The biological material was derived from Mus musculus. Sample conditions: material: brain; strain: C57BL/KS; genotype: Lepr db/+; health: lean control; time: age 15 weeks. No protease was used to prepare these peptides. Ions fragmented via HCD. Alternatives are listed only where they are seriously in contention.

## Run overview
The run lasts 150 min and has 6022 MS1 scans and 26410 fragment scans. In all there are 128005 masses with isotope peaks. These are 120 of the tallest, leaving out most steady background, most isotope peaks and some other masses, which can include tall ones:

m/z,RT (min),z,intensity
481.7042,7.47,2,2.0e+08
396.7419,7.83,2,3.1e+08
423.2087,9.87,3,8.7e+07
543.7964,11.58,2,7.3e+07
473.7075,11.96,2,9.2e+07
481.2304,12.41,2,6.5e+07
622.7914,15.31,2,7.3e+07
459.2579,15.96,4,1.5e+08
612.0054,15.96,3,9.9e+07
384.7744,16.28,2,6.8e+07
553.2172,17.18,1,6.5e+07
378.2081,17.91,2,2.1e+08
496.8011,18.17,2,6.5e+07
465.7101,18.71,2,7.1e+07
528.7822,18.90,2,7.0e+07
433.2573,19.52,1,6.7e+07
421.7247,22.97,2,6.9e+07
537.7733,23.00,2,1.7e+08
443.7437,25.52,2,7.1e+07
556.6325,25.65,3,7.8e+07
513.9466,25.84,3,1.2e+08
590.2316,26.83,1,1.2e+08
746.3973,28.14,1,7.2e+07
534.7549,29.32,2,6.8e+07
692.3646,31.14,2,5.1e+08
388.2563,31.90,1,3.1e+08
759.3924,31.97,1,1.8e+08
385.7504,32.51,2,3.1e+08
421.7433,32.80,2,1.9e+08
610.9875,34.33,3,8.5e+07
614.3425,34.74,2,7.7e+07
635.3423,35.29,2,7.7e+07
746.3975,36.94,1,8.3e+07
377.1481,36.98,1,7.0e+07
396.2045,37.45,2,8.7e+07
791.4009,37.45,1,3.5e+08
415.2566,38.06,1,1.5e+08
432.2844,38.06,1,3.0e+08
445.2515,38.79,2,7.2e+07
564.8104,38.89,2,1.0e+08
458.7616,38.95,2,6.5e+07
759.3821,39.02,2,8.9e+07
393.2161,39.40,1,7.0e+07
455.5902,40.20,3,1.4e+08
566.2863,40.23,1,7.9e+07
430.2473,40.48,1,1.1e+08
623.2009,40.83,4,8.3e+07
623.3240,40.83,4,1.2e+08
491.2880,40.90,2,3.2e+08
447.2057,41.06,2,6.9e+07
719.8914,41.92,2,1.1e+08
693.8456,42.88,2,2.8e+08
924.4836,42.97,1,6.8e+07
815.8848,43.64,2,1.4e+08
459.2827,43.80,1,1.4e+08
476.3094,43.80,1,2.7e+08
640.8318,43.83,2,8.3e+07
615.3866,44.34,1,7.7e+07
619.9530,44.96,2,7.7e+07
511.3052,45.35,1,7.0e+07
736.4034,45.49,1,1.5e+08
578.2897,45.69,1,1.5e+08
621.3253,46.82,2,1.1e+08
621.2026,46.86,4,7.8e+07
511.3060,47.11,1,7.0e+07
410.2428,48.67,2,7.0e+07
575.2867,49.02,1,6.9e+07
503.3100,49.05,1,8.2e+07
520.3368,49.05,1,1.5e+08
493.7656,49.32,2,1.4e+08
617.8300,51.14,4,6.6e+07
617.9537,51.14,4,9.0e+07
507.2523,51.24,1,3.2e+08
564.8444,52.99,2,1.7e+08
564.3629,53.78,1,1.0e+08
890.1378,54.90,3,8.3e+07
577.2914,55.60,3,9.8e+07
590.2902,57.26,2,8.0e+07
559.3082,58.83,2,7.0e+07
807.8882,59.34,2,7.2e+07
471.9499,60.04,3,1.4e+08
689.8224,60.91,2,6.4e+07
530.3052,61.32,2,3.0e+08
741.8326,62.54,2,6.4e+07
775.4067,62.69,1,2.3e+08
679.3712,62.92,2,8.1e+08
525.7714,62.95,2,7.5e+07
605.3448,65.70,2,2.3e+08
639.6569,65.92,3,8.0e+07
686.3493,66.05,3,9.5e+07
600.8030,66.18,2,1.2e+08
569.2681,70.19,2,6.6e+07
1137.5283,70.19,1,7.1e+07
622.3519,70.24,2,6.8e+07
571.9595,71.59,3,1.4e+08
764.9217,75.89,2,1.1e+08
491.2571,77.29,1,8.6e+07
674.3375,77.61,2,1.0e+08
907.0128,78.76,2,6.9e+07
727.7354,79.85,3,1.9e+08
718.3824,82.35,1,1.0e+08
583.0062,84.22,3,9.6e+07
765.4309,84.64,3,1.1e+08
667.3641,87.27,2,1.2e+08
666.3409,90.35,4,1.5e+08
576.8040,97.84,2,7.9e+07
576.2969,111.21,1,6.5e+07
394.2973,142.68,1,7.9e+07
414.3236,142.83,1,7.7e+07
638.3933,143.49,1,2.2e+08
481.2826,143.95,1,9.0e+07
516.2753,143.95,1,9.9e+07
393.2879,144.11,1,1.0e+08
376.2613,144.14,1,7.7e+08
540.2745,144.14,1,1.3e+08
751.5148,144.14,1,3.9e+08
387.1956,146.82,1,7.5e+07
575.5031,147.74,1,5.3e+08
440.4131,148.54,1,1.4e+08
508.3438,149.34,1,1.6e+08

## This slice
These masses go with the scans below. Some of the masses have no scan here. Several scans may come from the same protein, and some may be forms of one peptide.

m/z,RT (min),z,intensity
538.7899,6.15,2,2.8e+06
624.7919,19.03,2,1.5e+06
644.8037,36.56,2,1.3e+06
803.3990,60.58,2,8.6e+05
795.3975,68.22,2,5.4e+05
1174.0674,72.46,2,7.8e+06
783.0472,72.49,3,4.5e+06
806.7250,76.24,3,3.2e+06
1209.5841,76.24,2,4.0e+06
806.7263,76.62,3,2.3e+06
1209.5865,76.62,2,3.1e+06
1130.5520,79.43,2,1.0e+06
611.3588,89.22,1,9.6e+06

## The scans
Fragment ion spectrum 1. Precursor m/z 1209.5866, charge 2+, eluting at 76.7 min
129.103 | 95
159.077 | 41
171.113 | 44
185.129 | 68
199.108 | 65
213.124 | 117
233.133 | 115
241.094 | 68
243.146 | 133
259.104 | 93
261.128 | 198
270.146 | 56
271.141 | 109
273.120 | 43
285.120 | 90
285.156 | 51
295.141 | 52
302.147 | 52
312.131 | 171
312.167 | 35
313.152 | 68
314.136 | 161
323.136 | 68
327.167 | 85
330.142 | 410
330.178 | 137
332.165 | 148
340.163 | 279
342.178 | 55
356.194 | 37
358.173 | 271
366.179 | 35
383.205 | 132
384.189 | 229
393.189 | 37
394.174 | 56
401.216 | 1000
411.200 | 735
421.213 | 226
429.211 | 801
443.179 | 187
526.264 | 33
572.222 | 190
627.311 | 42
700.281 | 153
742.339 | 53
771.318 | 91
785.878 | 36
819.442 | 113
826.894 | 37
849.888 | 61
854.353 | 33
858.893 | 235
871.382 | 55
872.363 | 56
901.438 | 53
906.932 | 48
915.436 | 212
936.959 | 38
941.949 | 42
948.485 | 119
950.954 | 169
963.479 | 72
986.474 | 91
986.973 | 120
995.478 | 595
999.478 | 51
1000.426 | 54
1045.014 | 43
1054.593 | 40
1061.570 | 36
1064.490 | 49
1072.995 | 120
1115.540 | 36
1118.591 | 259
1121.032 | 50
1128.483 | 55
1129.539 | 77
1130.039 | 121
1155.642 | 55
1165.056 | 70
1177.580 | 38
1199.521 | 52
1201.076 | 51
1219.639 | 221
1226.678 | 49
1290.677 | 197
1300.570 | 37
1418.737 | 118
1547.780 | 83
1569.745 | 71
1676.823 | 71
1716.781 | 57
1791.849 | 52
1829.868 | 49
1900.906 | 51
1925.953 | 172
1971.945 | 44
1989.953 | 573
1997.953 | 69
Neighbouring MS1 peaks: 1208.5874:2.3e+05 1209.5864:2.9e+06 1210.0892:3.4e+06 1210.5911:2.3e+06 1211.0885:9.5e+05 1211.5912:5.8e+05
Rank 1: ASGGGVPTDEEQATGLEREIM[+15.9949]IAA (near certain)
Source protein: Cytochrome c oxidase subunit 5B, mitochondrial (Cox5b, P19536)
Identified fragments: 421.213 [y4]; 819.442 [y7]; 948.485 [y8]; 1061.570 [y9]; 1118.591 [y10]; 1219.639 [y11]; 1290.677 [y12]; 1418.737 [y13]; 1547.780 [y14]; 1676.823 [y15]; 1791.849 [y16]; 1989.953 [y18]; 995.478 [y18++]; 1045.014 [y19++]; 159.077 [b2]; 273.120 [b4]; 330.142 [b5]; 429.211 [b6]; 526.264 [b7]; 627.311 [b8]; 742.339 [b9]; 871.382 [b10]; 1000.426 [b11]; 1128.483 [b12]; 1199.521 [b13]; 1300.570 [b14]; 1997.953 [b20]; 999.478 [b20++]; 1072.995 [b21++]; 1129.539 [b22++]; 1165.056 [b23++]; 1054.593 [y10-CH4SO]; 1155.642 [y11-CH4SO]; 1226.678 [y12-CH4SO]; 1925.953 [y18-CH4SO]; 1971.945 [y18-H2O]; 963.479 [y18-CH4SO++]; 986.474 [y18-H2O++]; 986.973 [y18-NH3++]; 312.131 [b5-H2O]; 411.200 [b6-H2O]; 1064.490 [b21-NH3++]; 1121.032 [b22-NH3++]; 302.147 [a5]; 401.216 [a6]; 1177.580 [prec-CH4SO++]; 1201.076 [prec-NH3++]; 171.113 [int. GL]; 185.129 [int. IA]; 199.108 [int. PT]; 233.133 [int. IM[+15.9949]-CO]; 259.104 [int. SGGG]; 261.128 [int. IM[+15.9949]]; 271.141 [int. GGGV]; 314.136 [int. PTD]; 332.165 [int. M[+15.9949]IA]; 358.173 [int. QATG]; 443.179 [int. PTDE]; 572.222 [int. PTDEE]; 700.281 [int. PTDEEQ]; 1130.039 [b22++ isotope]

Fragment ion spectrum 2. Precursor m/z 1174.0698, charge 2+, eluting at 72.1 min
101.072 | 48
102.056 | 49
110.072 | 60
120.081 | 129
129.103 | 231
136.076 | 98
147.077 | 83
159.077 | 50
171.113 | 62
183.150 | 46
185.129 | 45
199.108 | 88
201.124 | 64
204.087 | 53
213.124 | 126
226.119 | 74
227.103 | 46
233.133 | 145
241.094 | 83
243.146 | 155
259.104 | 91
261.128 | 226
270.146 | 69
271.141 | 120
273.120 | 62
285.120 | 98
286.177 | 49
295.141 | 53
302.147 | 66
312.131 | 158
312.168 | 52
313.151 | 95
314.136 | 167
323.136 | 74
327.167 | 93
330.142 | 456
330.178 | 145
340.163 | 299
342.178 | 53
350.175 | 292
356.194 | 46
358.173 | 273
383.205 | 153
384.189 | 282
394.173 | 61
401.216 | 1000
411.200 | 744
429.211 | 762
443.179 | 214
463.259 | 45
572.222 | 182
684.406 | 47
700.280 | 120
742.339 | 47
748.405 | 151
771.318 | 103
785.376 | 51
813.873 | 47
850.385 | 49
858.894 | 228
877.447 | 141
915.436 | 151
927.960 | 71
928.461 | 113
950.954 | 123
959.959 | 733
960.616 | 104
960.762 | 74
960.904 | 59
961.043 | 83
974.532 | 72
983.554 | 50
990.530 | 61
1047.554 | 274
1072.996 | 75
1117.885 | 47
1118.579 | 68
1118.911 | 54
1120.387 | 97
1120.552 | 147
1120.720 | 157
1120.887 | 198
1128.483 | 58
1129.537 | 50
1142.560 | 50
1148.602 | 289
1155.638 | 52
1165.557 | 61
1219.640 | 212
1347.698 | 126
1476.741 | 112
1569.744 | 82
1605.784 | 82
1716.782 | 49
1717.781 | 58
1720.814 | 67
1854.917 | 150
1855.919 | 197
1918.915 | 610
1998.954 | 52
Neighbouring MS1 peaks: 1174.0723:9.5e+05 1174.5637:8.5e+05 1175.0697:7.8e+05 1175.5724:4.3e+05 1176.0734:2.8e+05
Relative to scan 1, this peptide measures about 71.03 Da lighter. Shared peaks include scan 1's b2, b4, b5, b6, b9, b12, b21++ and b22++. Moved by the same mass: that scan's y4 to 350.175 (y3 here), y7 to 748.405 (y6 here), y8 to 877.447 (y7 here), y9 to 990.530 (y8 here), y10 to 1047.554 (y9 here).
Rank 1: ASGGGVPTDEEQATGLEREIM[+15.9949]IA (near certain)
Source protein: Cytochrome c oxidase subunit 5B, mitochondrial (Cox5b, P19536)
Identified fragments: 350.175 [y3]; 463.259 [y4]; 748.405 [y6]; 877.447 [y7]; 990.530 [y8]; 1047.554 [y9]; 1148.602 [y10]; 1219.640 [y11]; 1347.698 [y12]; 1476.741 [y13]; 1605.784 [y14]; 1720.814 [y15]; 1918.915 [y17]; 959.959 [y17++]; 159.077 [b2]; 273.120 [b4]; 330.142 [b5]; 429.211 [b6]; 742.339 [b9]; 1128.483 [b12]; 1072.996 [b21++]; 1129.537 [b22++]; 185.129 [y2-H2O]; 286.177 [y3-CH4SO]; 684.406 [y6-CH4SO]; 983.554 [y9-CH4SO]; 1155.638 [y11-CH4SO]; 1854.917 [y17-CH4SO]; 927.960 [y17-CH4SO++]; 950.954 [y17-H2O++]; 312.131 [b5-H2O]; 411.200 [b6-H2O]; 302.147 [a5]; 401.216 [a6]; 1165.557 [prec-NH3++]; 171.113 [int. GL]; 199.108 [int. PT]; 233.133 [int. IM[+15.9949]-CO]; 259.104 [int. SGGG]; 261.128 [int. IM[+15.9949]]; 271.141 [int. GGGV]; 314.136 [int. PTD]; 358.173 [int. QATG]; 443.179 [int. PTDE]; 572.222 [int. PTDEE]; 700.280 [int. PTDEEQ]; 101.072 [Imm-Q]; 102.056 [Imm-E]; 928.461 [y17-CH4SO++ isotope]; 1855.919 [y17-CH4SO isotope]

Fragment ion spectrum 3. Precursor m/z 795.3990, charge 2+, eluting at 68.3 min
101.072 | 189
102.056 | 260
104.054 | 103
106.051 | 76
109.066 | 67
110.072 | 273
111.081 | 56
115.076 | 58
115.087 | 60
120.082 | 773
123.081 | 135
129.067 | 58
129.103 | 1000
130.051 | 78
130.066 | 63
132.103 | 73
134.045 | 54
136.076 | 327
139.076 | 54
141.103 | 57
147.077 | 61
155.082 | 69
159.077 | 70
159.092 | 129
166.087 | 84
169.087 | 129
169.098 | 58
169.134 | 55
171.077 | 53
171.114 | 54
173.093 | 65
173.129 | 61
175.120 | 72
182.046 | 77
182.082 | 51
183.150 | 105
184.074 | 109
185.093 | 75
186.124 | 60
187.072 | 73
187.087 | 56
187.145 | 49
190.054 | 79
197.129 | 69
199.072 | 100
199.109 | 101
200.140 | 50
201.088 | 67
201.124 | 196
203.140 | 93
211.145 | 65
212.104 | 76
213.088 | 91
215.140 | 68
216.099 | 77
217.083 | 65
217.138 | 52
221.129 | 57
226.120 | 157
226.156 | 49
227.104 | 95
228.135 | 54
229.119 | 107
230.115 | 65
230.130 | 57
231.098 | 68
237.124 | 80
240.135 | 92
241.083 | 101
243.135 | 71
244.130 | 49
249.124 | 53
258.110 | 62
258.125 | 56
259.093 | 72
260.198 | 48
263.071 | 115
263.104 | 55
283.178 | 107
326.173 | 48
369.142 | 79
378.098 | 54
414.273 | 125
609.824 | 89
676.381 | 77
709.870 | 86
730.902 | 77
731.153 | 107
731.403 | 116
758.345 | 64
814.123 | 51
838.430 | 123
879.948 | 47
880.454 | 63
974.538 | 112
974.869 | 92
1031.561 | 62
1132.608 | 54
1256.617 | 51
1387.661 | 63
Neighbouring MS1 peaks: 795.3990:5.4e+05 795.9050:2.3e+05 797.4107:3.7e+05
Rank 1: EEQATGLEREIMIA (very likely)
Source protein: Cytochrome c oxidase subunit 5B, mitochondrial (Cox5b, P19536)
Identified fragments: 203.140 [y2]; 974.538 [y8]; 1031.561 [y9]; 1132.608 [y10]; 259.093 [b2]; 1256.617 [b11]; 1387.661 [b12]; 241.083 [b2-H2O]; 369.142 [b3-H2O]; 102.056 [a1]; 231.098 [a2]; 101.072 [Imm-Q]; 104.054 [Imm-M]

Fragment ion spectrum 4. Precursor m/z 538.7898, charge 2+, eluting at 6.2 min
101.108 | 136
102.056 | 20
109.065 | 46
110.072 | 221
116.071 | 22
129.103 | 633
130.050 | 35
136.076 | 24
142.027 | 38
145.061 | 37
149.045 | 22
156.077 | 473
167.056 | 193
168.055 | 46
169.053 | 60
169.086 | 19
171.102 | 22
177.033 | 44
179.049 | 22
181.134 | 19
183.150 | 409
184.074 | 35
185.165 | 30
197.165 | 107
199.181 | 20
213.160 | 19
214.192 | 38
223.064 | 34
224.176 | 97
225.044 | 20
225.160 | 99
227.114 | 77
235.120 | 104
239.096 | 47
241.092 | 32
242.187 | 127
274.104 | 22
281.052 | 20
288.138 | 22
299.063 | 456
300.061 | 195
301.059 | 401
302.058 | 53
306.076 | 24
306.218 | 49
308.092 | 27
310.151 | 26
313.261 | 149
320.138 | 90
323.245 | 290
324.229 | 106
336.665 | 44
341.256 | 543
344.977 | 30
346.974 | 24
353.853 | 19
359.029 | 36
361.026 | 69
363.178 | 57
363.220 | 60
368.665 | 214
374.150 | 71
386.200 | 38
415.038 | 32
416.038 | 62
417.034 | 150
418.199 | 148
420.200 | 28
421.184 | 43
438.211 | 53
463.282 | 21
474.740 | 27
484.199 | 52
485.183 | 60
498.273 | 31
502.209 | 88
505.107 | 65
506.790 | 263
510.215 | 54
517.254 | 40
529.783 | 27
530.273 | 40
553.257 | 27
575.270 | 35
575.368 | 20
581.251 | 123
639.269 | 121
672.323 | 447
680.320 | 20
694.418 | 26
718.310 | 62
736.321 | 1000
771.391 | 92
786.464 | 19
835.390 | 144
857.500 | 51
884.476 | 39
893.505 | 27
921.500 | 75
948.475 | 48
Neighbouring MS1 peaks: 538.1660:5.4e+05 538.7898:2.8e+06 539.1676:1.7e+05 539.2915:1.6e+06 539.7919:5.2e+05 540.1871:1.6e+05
Rank 1: KLVPHQM[+15.9949]AH (near certain)
Source protein: Cytochrome c oxidase subunit 5B, mitochondrial (Cox5b, P19536)
Identified fragments: 156.077 [y1]; 227.114 [y2]; 374.150 [y3]; 502.209 [y4]; 639.269 [y5]; 320.138 [y5++]; 736.321 [y6]; 368.665 [y6++]; 835.390 [y7]; 418.199 [y7++]; 948.475 [y8]; 474.740 [y8++]; 242.187 [b2]; 341.256 [b3]; 575.368 [b5]; 921.500 [b8]; 310.151 [y3-CH4SO]; 438.211 [y4-CH4SO]; 484.199 [y4-H2O]; 485.183 [y4-NH3]; 575.270 [y5-CH4SO]; 288.138 [y5-CH4SO++]; 672.323 [y6-CH4SO]; 336.665 [y6-CH4SO++]; 771.391 [y7-CH4SO]; 386.200 [y7-CH4SO++]; 884.476 [y8-CH4SO]; 224.176 [b2-H2O]; 225.160 [b2-NH3]; 323.245 [b3-H2O]; 324.229 [b3-NH3]; 786.464 [b7-CH4SO]; 857.500 [b8-CH4SO]; 101.108 [a1]; 214.192 [a2]; 313.261 [a3]; 893.505 [a8]; 506.790 [prec-CH4SO++]; 529.783 [prec-H2O++]; 530.273 [prec-NH3++]; 185.165 [int. LV-CO]; 213.160 [int. LV]; 235.120 [int. PH]; 363.178 [int. PHQ]; 510.215 [int. PHQM[+15.9949]]; 581.251 [int. PHQM[+15.9949]A]; 110.072 [Imm-H]

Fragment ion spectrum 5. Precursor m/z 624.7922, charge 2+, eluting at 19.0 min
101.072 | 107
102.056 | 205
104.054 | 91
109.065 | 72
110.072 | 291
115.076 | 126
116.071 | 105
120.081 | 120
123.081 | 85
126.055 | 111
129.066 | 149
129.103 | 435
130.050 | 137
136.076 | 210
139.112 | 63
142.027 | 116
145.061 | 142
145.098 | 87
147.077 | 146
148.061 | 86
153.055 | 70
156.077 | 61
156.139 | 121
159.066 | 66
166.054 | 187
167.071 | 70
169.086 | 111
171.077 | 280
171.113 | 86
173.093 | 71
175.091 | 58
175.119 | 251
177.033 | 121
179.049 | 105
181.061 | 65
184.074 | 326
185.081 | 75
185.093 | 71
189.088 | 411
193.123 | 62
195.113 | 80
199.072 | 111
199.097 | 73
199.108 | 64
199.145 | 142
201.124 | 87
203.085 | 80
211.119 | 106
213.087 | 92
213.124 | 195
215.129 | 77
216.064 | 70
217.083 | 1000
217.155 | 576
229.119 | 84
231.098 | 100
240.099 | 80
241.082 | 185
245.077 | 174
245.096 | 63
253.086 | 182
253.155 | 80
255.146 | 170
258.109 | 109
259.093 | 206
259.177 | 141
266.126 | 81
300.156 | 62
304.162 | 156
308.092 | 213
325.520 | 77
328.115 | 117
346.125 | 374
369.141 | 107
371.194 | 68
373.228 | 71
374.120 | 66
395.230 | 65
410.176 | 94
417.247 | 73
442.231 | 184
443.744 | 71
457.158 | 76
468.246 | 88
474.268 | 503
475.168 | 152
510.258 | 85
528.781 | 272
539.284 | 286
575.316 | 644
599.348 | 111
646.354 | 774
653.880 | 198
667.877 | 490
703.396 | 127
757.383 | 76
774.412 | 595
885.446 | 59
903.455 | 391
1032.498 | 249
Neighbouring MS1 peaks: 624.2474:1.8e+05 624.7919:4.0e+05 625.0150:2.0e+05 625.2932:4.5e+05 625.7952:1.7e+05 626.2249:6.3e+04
Rank 1: TDEEQATGLER (near certain)
Source protein: Cytochrome c oxidase subunit 5B, mitochondrial (Cox5b, P19536)
Identified fragments: 175.119 [y1]; 304.162 [y2]; 417.247 [y3]; 474.268 [y4]; 575.316 [y5]; 646.354 [y6]; 774.412 [y7]; 903.455 [y8]; 1032.498 [y9]; 217.083 [b2]; 346.125 [b3]; 475.168 [b4]; 757.383 [y7-NH3]; 885.446 [y8-H2O]; 199.072 [b2-H2O]; 328.115 [b3-H2O]; 457.158 [b4-H2O]; 189.088 [a2]; 300.156 [int. GLE]; 374.120 [int. DEE]; 101.072 [Imm-Q]; 102.056 [Imm-E]

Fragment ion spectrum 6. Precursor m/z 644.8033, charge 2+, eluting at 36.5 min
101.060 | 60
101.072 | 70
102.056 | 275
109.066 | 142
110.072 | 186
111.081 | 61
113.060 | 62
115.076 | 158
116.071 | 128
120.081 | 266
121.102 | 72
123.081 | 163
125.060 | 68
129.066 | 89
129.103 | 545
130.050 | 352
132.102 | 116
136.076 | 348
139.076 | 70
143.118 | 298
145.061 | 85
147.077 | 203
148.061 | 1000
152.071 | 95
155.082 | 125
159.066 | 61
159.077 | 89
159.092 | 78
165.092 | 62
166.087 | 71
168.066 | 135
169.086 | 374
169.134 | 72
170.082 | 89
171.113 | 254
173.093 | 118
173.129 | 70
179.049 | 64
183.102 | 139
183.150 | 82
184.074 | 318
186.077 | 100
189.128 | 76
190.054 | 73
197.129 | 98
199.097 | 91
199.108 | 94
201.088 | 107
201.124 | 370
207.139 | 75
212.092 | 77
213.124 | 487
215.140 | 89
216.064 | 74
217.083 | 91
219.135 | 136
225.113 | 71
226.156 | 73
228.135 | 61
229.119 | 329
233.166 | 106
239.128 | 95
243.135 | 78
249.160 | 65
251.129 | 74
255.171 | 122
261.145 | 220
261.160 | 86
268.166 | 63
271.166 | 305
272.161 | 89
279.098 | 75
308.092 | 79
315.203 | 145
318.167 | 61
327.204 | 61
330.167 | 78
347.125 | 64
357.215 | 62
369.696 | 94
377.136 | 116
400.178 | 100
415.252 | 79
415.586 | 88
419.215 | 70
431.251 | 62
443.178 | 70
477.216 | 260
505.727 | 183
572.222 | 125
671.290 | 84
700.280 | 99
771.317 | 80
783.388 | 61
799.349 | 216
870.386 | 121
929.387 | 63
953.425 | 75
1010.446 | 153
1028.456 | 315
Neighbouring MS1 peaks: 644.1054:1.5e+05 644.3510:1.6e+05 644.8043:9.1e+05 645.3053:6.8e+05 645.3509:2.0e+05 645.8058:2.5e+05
Rank 1: VPTDEEQATGLE (near certain)
Source protein: Cytochrome c oxidase subunit 5B, mitochondrial (Cox5b, P19536)
Identified fragments: 148.061 [y1]; 261.145 [y2]; 318.167 [y3]; 419.215 [y4]; 197.129 [b2]; 671.290 [b6]; 799.349 [b7]; 870.386 [b8]; 1028.456 [b10]; 130.050 [y1-H2O]; 243.135 [y2-H2O]; 953.425 [b9-H2O]; 1010.446 [b10-H2O]; 169.134 [a2]; 272.161 [int. TGL]; 443.178 [int. PTDE]; 572.222 [int. PTDEE]; 700.280 [int. PTDEEQ]; 101.072 [Imm-Q]; 102.056 [Imm-E]

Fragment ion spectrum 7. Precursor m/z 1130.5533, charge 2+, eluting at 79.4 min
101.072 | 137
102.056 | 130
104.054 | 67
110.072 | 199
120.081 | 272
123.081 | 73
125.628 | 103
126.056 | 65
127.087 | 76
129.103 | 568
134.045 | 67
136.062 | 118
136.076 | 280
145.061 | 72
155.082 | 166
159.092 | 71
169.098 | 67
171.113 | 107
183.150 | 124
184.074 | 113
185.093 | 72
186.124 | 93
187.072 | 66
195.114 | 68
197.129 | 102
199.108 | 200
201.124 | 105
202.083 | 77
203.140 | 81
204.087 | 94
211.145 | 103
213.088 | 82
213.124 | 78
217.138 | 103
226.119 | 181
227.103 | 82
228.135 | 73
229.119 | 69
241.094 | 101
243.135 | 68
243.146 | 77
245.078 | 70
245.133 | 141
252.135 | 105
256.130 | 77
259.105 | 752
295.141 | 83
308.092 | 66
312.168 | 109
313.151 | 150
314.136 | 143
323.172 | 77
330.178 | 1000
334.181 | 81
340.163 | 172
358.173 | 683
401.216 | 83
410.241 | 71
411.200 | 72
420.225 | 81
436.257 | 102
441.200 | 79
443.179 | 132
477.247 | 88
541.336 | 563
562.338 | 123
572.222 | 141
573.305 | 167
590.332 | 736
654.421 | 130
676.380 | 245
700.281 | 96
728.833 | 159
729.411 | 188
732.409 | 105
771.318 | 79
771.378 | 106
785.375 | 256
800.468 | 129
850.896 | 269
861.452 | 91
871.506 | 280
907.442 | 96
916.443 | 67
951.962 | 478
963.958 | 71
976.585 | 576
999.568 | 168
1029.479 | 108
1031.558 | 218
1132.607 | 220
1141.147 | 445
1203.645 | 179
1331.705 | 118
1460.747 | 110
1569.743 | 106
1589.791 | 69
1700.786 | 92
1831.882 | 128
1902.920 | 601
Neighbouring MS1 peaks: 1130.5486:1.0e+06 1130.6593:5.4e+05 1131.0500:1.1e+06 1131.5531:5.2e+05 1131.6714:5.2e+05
Relative to scan 3, this peptide measures about 670.31 Da heavier. Recurring here: that scan's y2, y9 and y10.
Rank 1: SGGGVPTDEEQATGLEREIMIA (near certain)
Source protein: Cytochrome c oxidase subunit 5B, mitochondrial (Cox5b, P19536)
Identified fragments: 203.140 [y2]; 334.181 [y3]; 732.409 [y6]; 861.452 [y7]; 1031.558 [y9]; 1132.607 [y10]; 1203.645 [y11]; 1331.705 [y12]; 1460.747 [y13]; 1589.791 [y14]; 1902.920 [y17]; 951.962 [y17++]; 145.061 [b2]; 202.083 [b3]; 259.105 [b4]; 358.173 [b5]; 963.958 [b19++]; 1029.479 [b20++]; 184.074 [b3-H2O]; 241.094 [b4-H2O]; 340.163 [b5-H2O]; 330.178 [a5]; 314.136 [int. PTD]; 443.179 [int. PTDE]; 572.222 [int. PTDEE]; 700.281 [int. PTDEEQ]; 101.072 [Imm-Q]; 102.056 [Imm-E]; 104.054 [Imm-M]

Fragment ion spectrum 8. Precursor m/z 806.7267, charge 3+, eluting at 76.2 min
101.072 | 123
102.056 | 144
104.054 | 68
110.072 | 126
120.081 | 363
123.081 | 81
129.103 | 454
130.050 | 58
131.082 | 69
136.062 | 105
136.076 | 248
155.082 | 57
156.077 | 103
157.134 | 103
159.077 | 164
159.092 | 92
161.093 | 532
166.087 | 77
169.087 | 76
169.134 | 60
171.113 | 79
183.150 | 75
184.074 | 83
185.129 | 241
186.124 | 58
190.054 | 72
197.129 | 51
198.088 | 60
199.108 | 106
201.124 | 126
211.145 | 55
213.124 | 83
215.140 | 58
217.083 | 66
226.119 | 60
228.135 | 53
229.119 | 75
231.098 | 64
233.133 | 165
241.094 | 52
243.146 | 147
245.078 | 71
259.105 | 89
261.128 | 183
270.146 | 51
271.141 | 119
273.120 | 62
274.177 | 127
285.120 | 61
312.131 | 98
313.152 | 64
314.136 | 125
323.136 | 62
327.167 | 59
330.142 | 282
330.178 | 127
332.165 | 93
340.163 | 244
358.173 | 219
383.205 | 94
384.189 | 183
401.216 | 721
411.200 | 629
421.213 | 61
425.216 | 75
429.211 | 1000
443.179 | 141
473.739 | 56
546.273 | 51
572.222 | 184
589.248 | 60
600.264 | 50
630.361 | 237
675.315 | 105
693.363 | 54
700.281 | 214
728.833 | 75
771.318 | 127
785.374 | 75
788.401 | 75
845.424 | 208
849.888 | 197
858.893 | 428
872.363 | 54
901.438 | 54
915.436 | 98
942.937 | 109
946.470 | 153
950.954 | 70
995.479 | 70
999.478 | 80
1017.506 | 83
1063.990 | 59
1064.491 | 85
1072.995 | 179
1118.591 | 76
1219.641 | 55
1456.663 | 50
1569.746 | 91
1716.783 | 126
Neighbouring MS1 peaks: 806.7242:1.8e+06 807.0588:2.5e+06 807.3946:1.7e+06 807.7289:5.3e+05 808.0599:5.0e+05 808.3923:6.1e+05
The same neutral mass as scan 1, at another charge and at about the same time. The peaks in common include that scan's b5, b6, b20++, b21++, y4, y10, y11 and y18++.
Rank 1: ASGGGVPTDEEQATGLEREIM[+15.9949]IAA (very likely)
Source protein: Cytochrome c oxidase subunit 5B, mitochondrial (Cox5b, P19536)
Identified fragments: 161.093 [y2]; 274.177 [y3]; 421.213 [y4]; 1118.591 [y10]; 1219.641 [y11]; 995.479 [y18++]; 159.077 [b2]; 273.120 [b4]; 330.142 [b5]; 429.211 [b6]; 942.937 [b19++]; 999.478 [b20++]; 1072.995 [b21++]; 401.216 [y7-H2O++]; 198.088 [b3-H2O]; 312.131 [b5-H2O]; 411.200 [b6-H2O]; 1063.990 [b21-H2O++]; 1064.491 [b21-NH3++]; 131.082 [a2]; 259.105 [int. SGGG]; 271.141 [int. GGGV]; 314.136 [int. PTD]; 332.165 [int. M[+15.9949]IA]; 358.173 [int. QATG]; 443.179 [int. PTDE]; 546.273 [int. REIM[+15.9949]]; 572.222 [int. PTDEE]; 700.281 [int. PTDEEQ]; 101.072 [Imm-Q]; 102.056 [Imm-E]; 104.054 [Imm-M]

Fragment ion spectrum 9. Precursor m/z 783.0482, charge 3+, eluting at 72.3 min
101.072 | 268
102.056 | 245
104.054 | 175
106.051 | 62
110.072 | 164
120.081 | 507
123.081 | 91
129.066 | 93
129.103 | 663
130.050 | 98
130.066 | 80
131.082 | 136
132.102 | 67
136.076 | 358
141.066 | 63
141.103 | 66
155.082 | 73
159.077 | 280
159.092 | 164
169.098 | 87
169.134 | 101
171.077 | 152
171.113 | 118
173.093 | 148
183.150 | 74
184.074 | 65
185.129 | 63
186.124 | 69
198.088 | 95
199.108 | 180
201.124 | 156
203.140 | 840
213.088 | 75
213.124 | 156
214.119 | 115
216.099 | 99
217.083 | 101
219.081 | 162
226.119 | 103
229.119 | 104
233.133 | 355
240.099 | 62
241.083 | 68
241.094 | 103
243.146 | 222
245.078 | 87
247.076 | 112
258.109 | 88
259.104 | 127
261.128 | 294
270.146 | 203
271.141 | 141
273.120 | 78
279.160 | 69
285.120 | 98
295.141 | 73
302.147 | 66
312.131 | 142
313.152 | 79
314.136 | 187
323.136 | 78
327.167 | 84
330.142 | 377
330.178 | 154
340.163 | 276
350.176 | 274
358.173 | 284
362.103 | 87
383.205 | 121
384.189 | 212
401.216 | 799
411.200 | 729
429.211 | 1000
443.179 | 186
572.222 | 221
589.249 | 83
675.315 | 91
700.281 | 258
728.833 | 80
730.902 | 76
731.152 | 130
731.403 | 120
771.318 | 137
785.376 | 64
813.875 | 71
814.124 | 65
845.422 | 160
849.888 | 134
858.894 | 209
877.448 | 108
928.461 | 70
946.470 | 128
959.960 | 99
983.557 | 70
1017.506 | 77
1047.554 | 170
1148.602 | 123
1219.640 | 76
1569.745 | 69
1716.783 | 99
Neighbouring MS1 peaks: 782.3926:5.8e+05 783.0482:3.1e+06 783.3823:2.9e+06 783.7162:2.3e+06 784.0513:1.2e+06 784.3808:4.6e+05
The same neutral mass as scan 2, at another charge and at about the same time. Shared peaks include that scan's b5, b6, y3, y7, y9, y10, y11 and y17++.
Rank 1: ASGGGVPTDEEQATGLEREIM[+15.9949]IA (near certain)
Source protein: Cytochrome c oxidase subunit 5B, mitochondrial (Cox5b, P19536)
Identified fragments: 203.140 [y2]; 350.176 [y3]; 877.448 [y7]; 1047.554 [y9]; 1148.602 [y10]; 1219.640 [y11]; 959.960 [y17++]; 159.077 [b2]; 216.099 [b3]; 273.120 [b4]; 330.142 [b5]; 429.211 [b6]; 185.129 [y2-H2O]; 983.557 [y9-CH4SO]; 141.066 [b2-H2O]; 198.088 [b3-H2O]; 312.131 [b5-H2O]; 411.200 [b6-H2O]; 131.082 [a2]; 302.147 [a5]; 401.216 [a6]; 214.119 [int. GGV]; 259.104 [int. SGGG]; 271.141 [int. GGGV]; 314.136 [int. PTD]; 358.173 [int. QATG]; 443.179 [int. PTDE]; 572.222 [int. PTDEE]; 700.281 [int. PTDEEQ]; 101.072 [Imm-Q]; 102.056 [Imm-E]; 104.054 [Imm-M]

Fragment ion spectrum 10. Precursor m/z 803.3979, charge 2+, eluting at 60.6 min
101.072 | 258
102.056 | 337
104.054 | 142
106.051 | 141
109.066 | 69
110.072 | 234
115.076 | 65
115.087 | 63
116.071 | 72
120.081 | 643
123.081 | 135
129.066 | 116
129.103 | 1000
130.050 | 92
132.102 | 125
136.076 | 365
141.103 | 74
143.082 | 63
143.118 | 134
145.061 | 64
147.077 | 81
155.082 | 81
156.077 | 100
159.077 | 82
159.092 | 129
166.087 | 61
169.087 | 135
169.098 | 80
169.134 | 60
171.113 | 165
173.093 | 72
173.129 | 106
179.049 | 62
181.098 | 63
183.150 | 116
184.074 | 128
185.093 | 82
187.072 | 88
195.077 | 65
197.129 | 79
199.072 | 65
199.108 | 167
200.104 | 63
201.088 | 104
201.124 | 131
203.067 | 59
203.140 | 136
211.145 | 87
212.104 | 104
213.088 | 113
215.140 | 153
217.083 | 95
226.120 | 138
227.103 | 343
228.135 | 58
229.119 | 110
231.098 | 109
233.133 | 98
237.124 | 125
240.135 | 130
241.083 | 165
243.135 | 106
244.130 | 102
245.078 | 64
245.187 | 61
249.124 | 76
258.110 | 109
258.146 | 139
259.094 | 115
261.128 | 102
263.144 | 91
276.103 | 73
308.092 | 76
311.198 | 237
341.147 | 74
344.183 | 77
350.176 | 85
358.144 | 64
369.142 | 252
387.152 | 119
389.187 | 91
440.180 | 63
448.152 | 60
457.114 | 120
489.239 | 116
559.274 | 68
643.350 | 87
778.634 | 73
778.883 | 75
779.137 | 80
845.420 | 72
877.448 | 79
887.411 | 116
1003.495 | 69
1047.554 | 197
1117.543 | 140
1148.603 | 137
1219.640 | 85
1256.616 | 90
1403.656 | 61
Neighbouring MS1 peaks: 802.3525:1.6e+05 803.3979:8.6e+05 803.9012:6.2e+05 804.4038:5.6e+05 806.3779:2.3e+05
Relative to scan 3, the neutral mass is about 16.00 Da heavier. The peaks in common include scan 3's b2, b11 and y2. Shifted by that mass: scan 3's b12 to 1403.656, y9 to 1047.554, y10 to 1148.603.
Rank 1: EEQATGLEREIM[+15.9949]IA (near certain)
Source protein: Cytochrome c oxidase subunit 5B, mitochondrial (Cox5b, P19536)
Identified fragments: 203.140 [y2]; 350.176 [y3]; 877.448 [y7]; 1047.554 [y9]; 1148.603 [y10]; 1219.640 [y11]; 259.094 [b2]; 387.152 [b3]; 1256.616 [b11]; 1403.656 [b12]; 241.083 [b2-H2O]; 369.142 [b3-H2O]; 440.180 [b4-H2O]; 102.056 [a1]; 231.098 [a2]; 101.072 [Imm-Q]; 104.054 [Imm-M]

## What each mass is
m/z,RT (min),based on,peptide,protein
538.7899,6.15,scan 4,KLVPHQM[+15.9949]AH,Cox5b
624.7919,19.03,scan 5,TDEEQATGLER,Cox5b
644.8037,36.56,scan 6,VPTDEEQATGLE,Cox5b
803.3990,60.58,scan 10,EEQATGLEREIM[+15.9949]IA,Cox5b
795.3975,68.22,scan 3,EEQATGLEREIMIA,Cox5b
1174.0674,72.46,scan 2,ASGGGVPTDEEQATGLEREIM[+15.9949]IA,Cox5b
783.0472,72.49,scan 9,ASGGGVPTDEEQATGLEREIM[+15.9949]IA,Cox5b
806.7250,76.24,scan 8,ASGGGVPTDEEQATGLEREIM[+15.9949]IAA,Cox5b
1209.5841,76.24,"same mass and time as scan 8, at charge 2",ASGGGVPTDEEQATGLEREIM[+15.9949]IAA,Cox5b
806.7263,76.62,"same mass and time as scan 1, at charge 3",ASGGGVPTDEEQATGLEREIM[+15.9949]IAA,Cox5b
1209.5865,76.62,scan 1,ASGGGVPTDEEQATGLEREIM[+15.9949]IAA,Cox5b
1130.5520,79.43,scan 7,SGGGVPTDEEQATGLEREIMIA,Cox5b
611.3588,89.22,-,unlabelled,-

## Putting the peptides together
- Scans 1, 2, 3, 4, 5, 6, 7, 8, 9 and 10: 7 peptides of Cytochrome c oxidase subunit 5B, mitochondrial (Cox5b, P19536). These scans cover residues 31-54 and 120-128 of its 128 residues.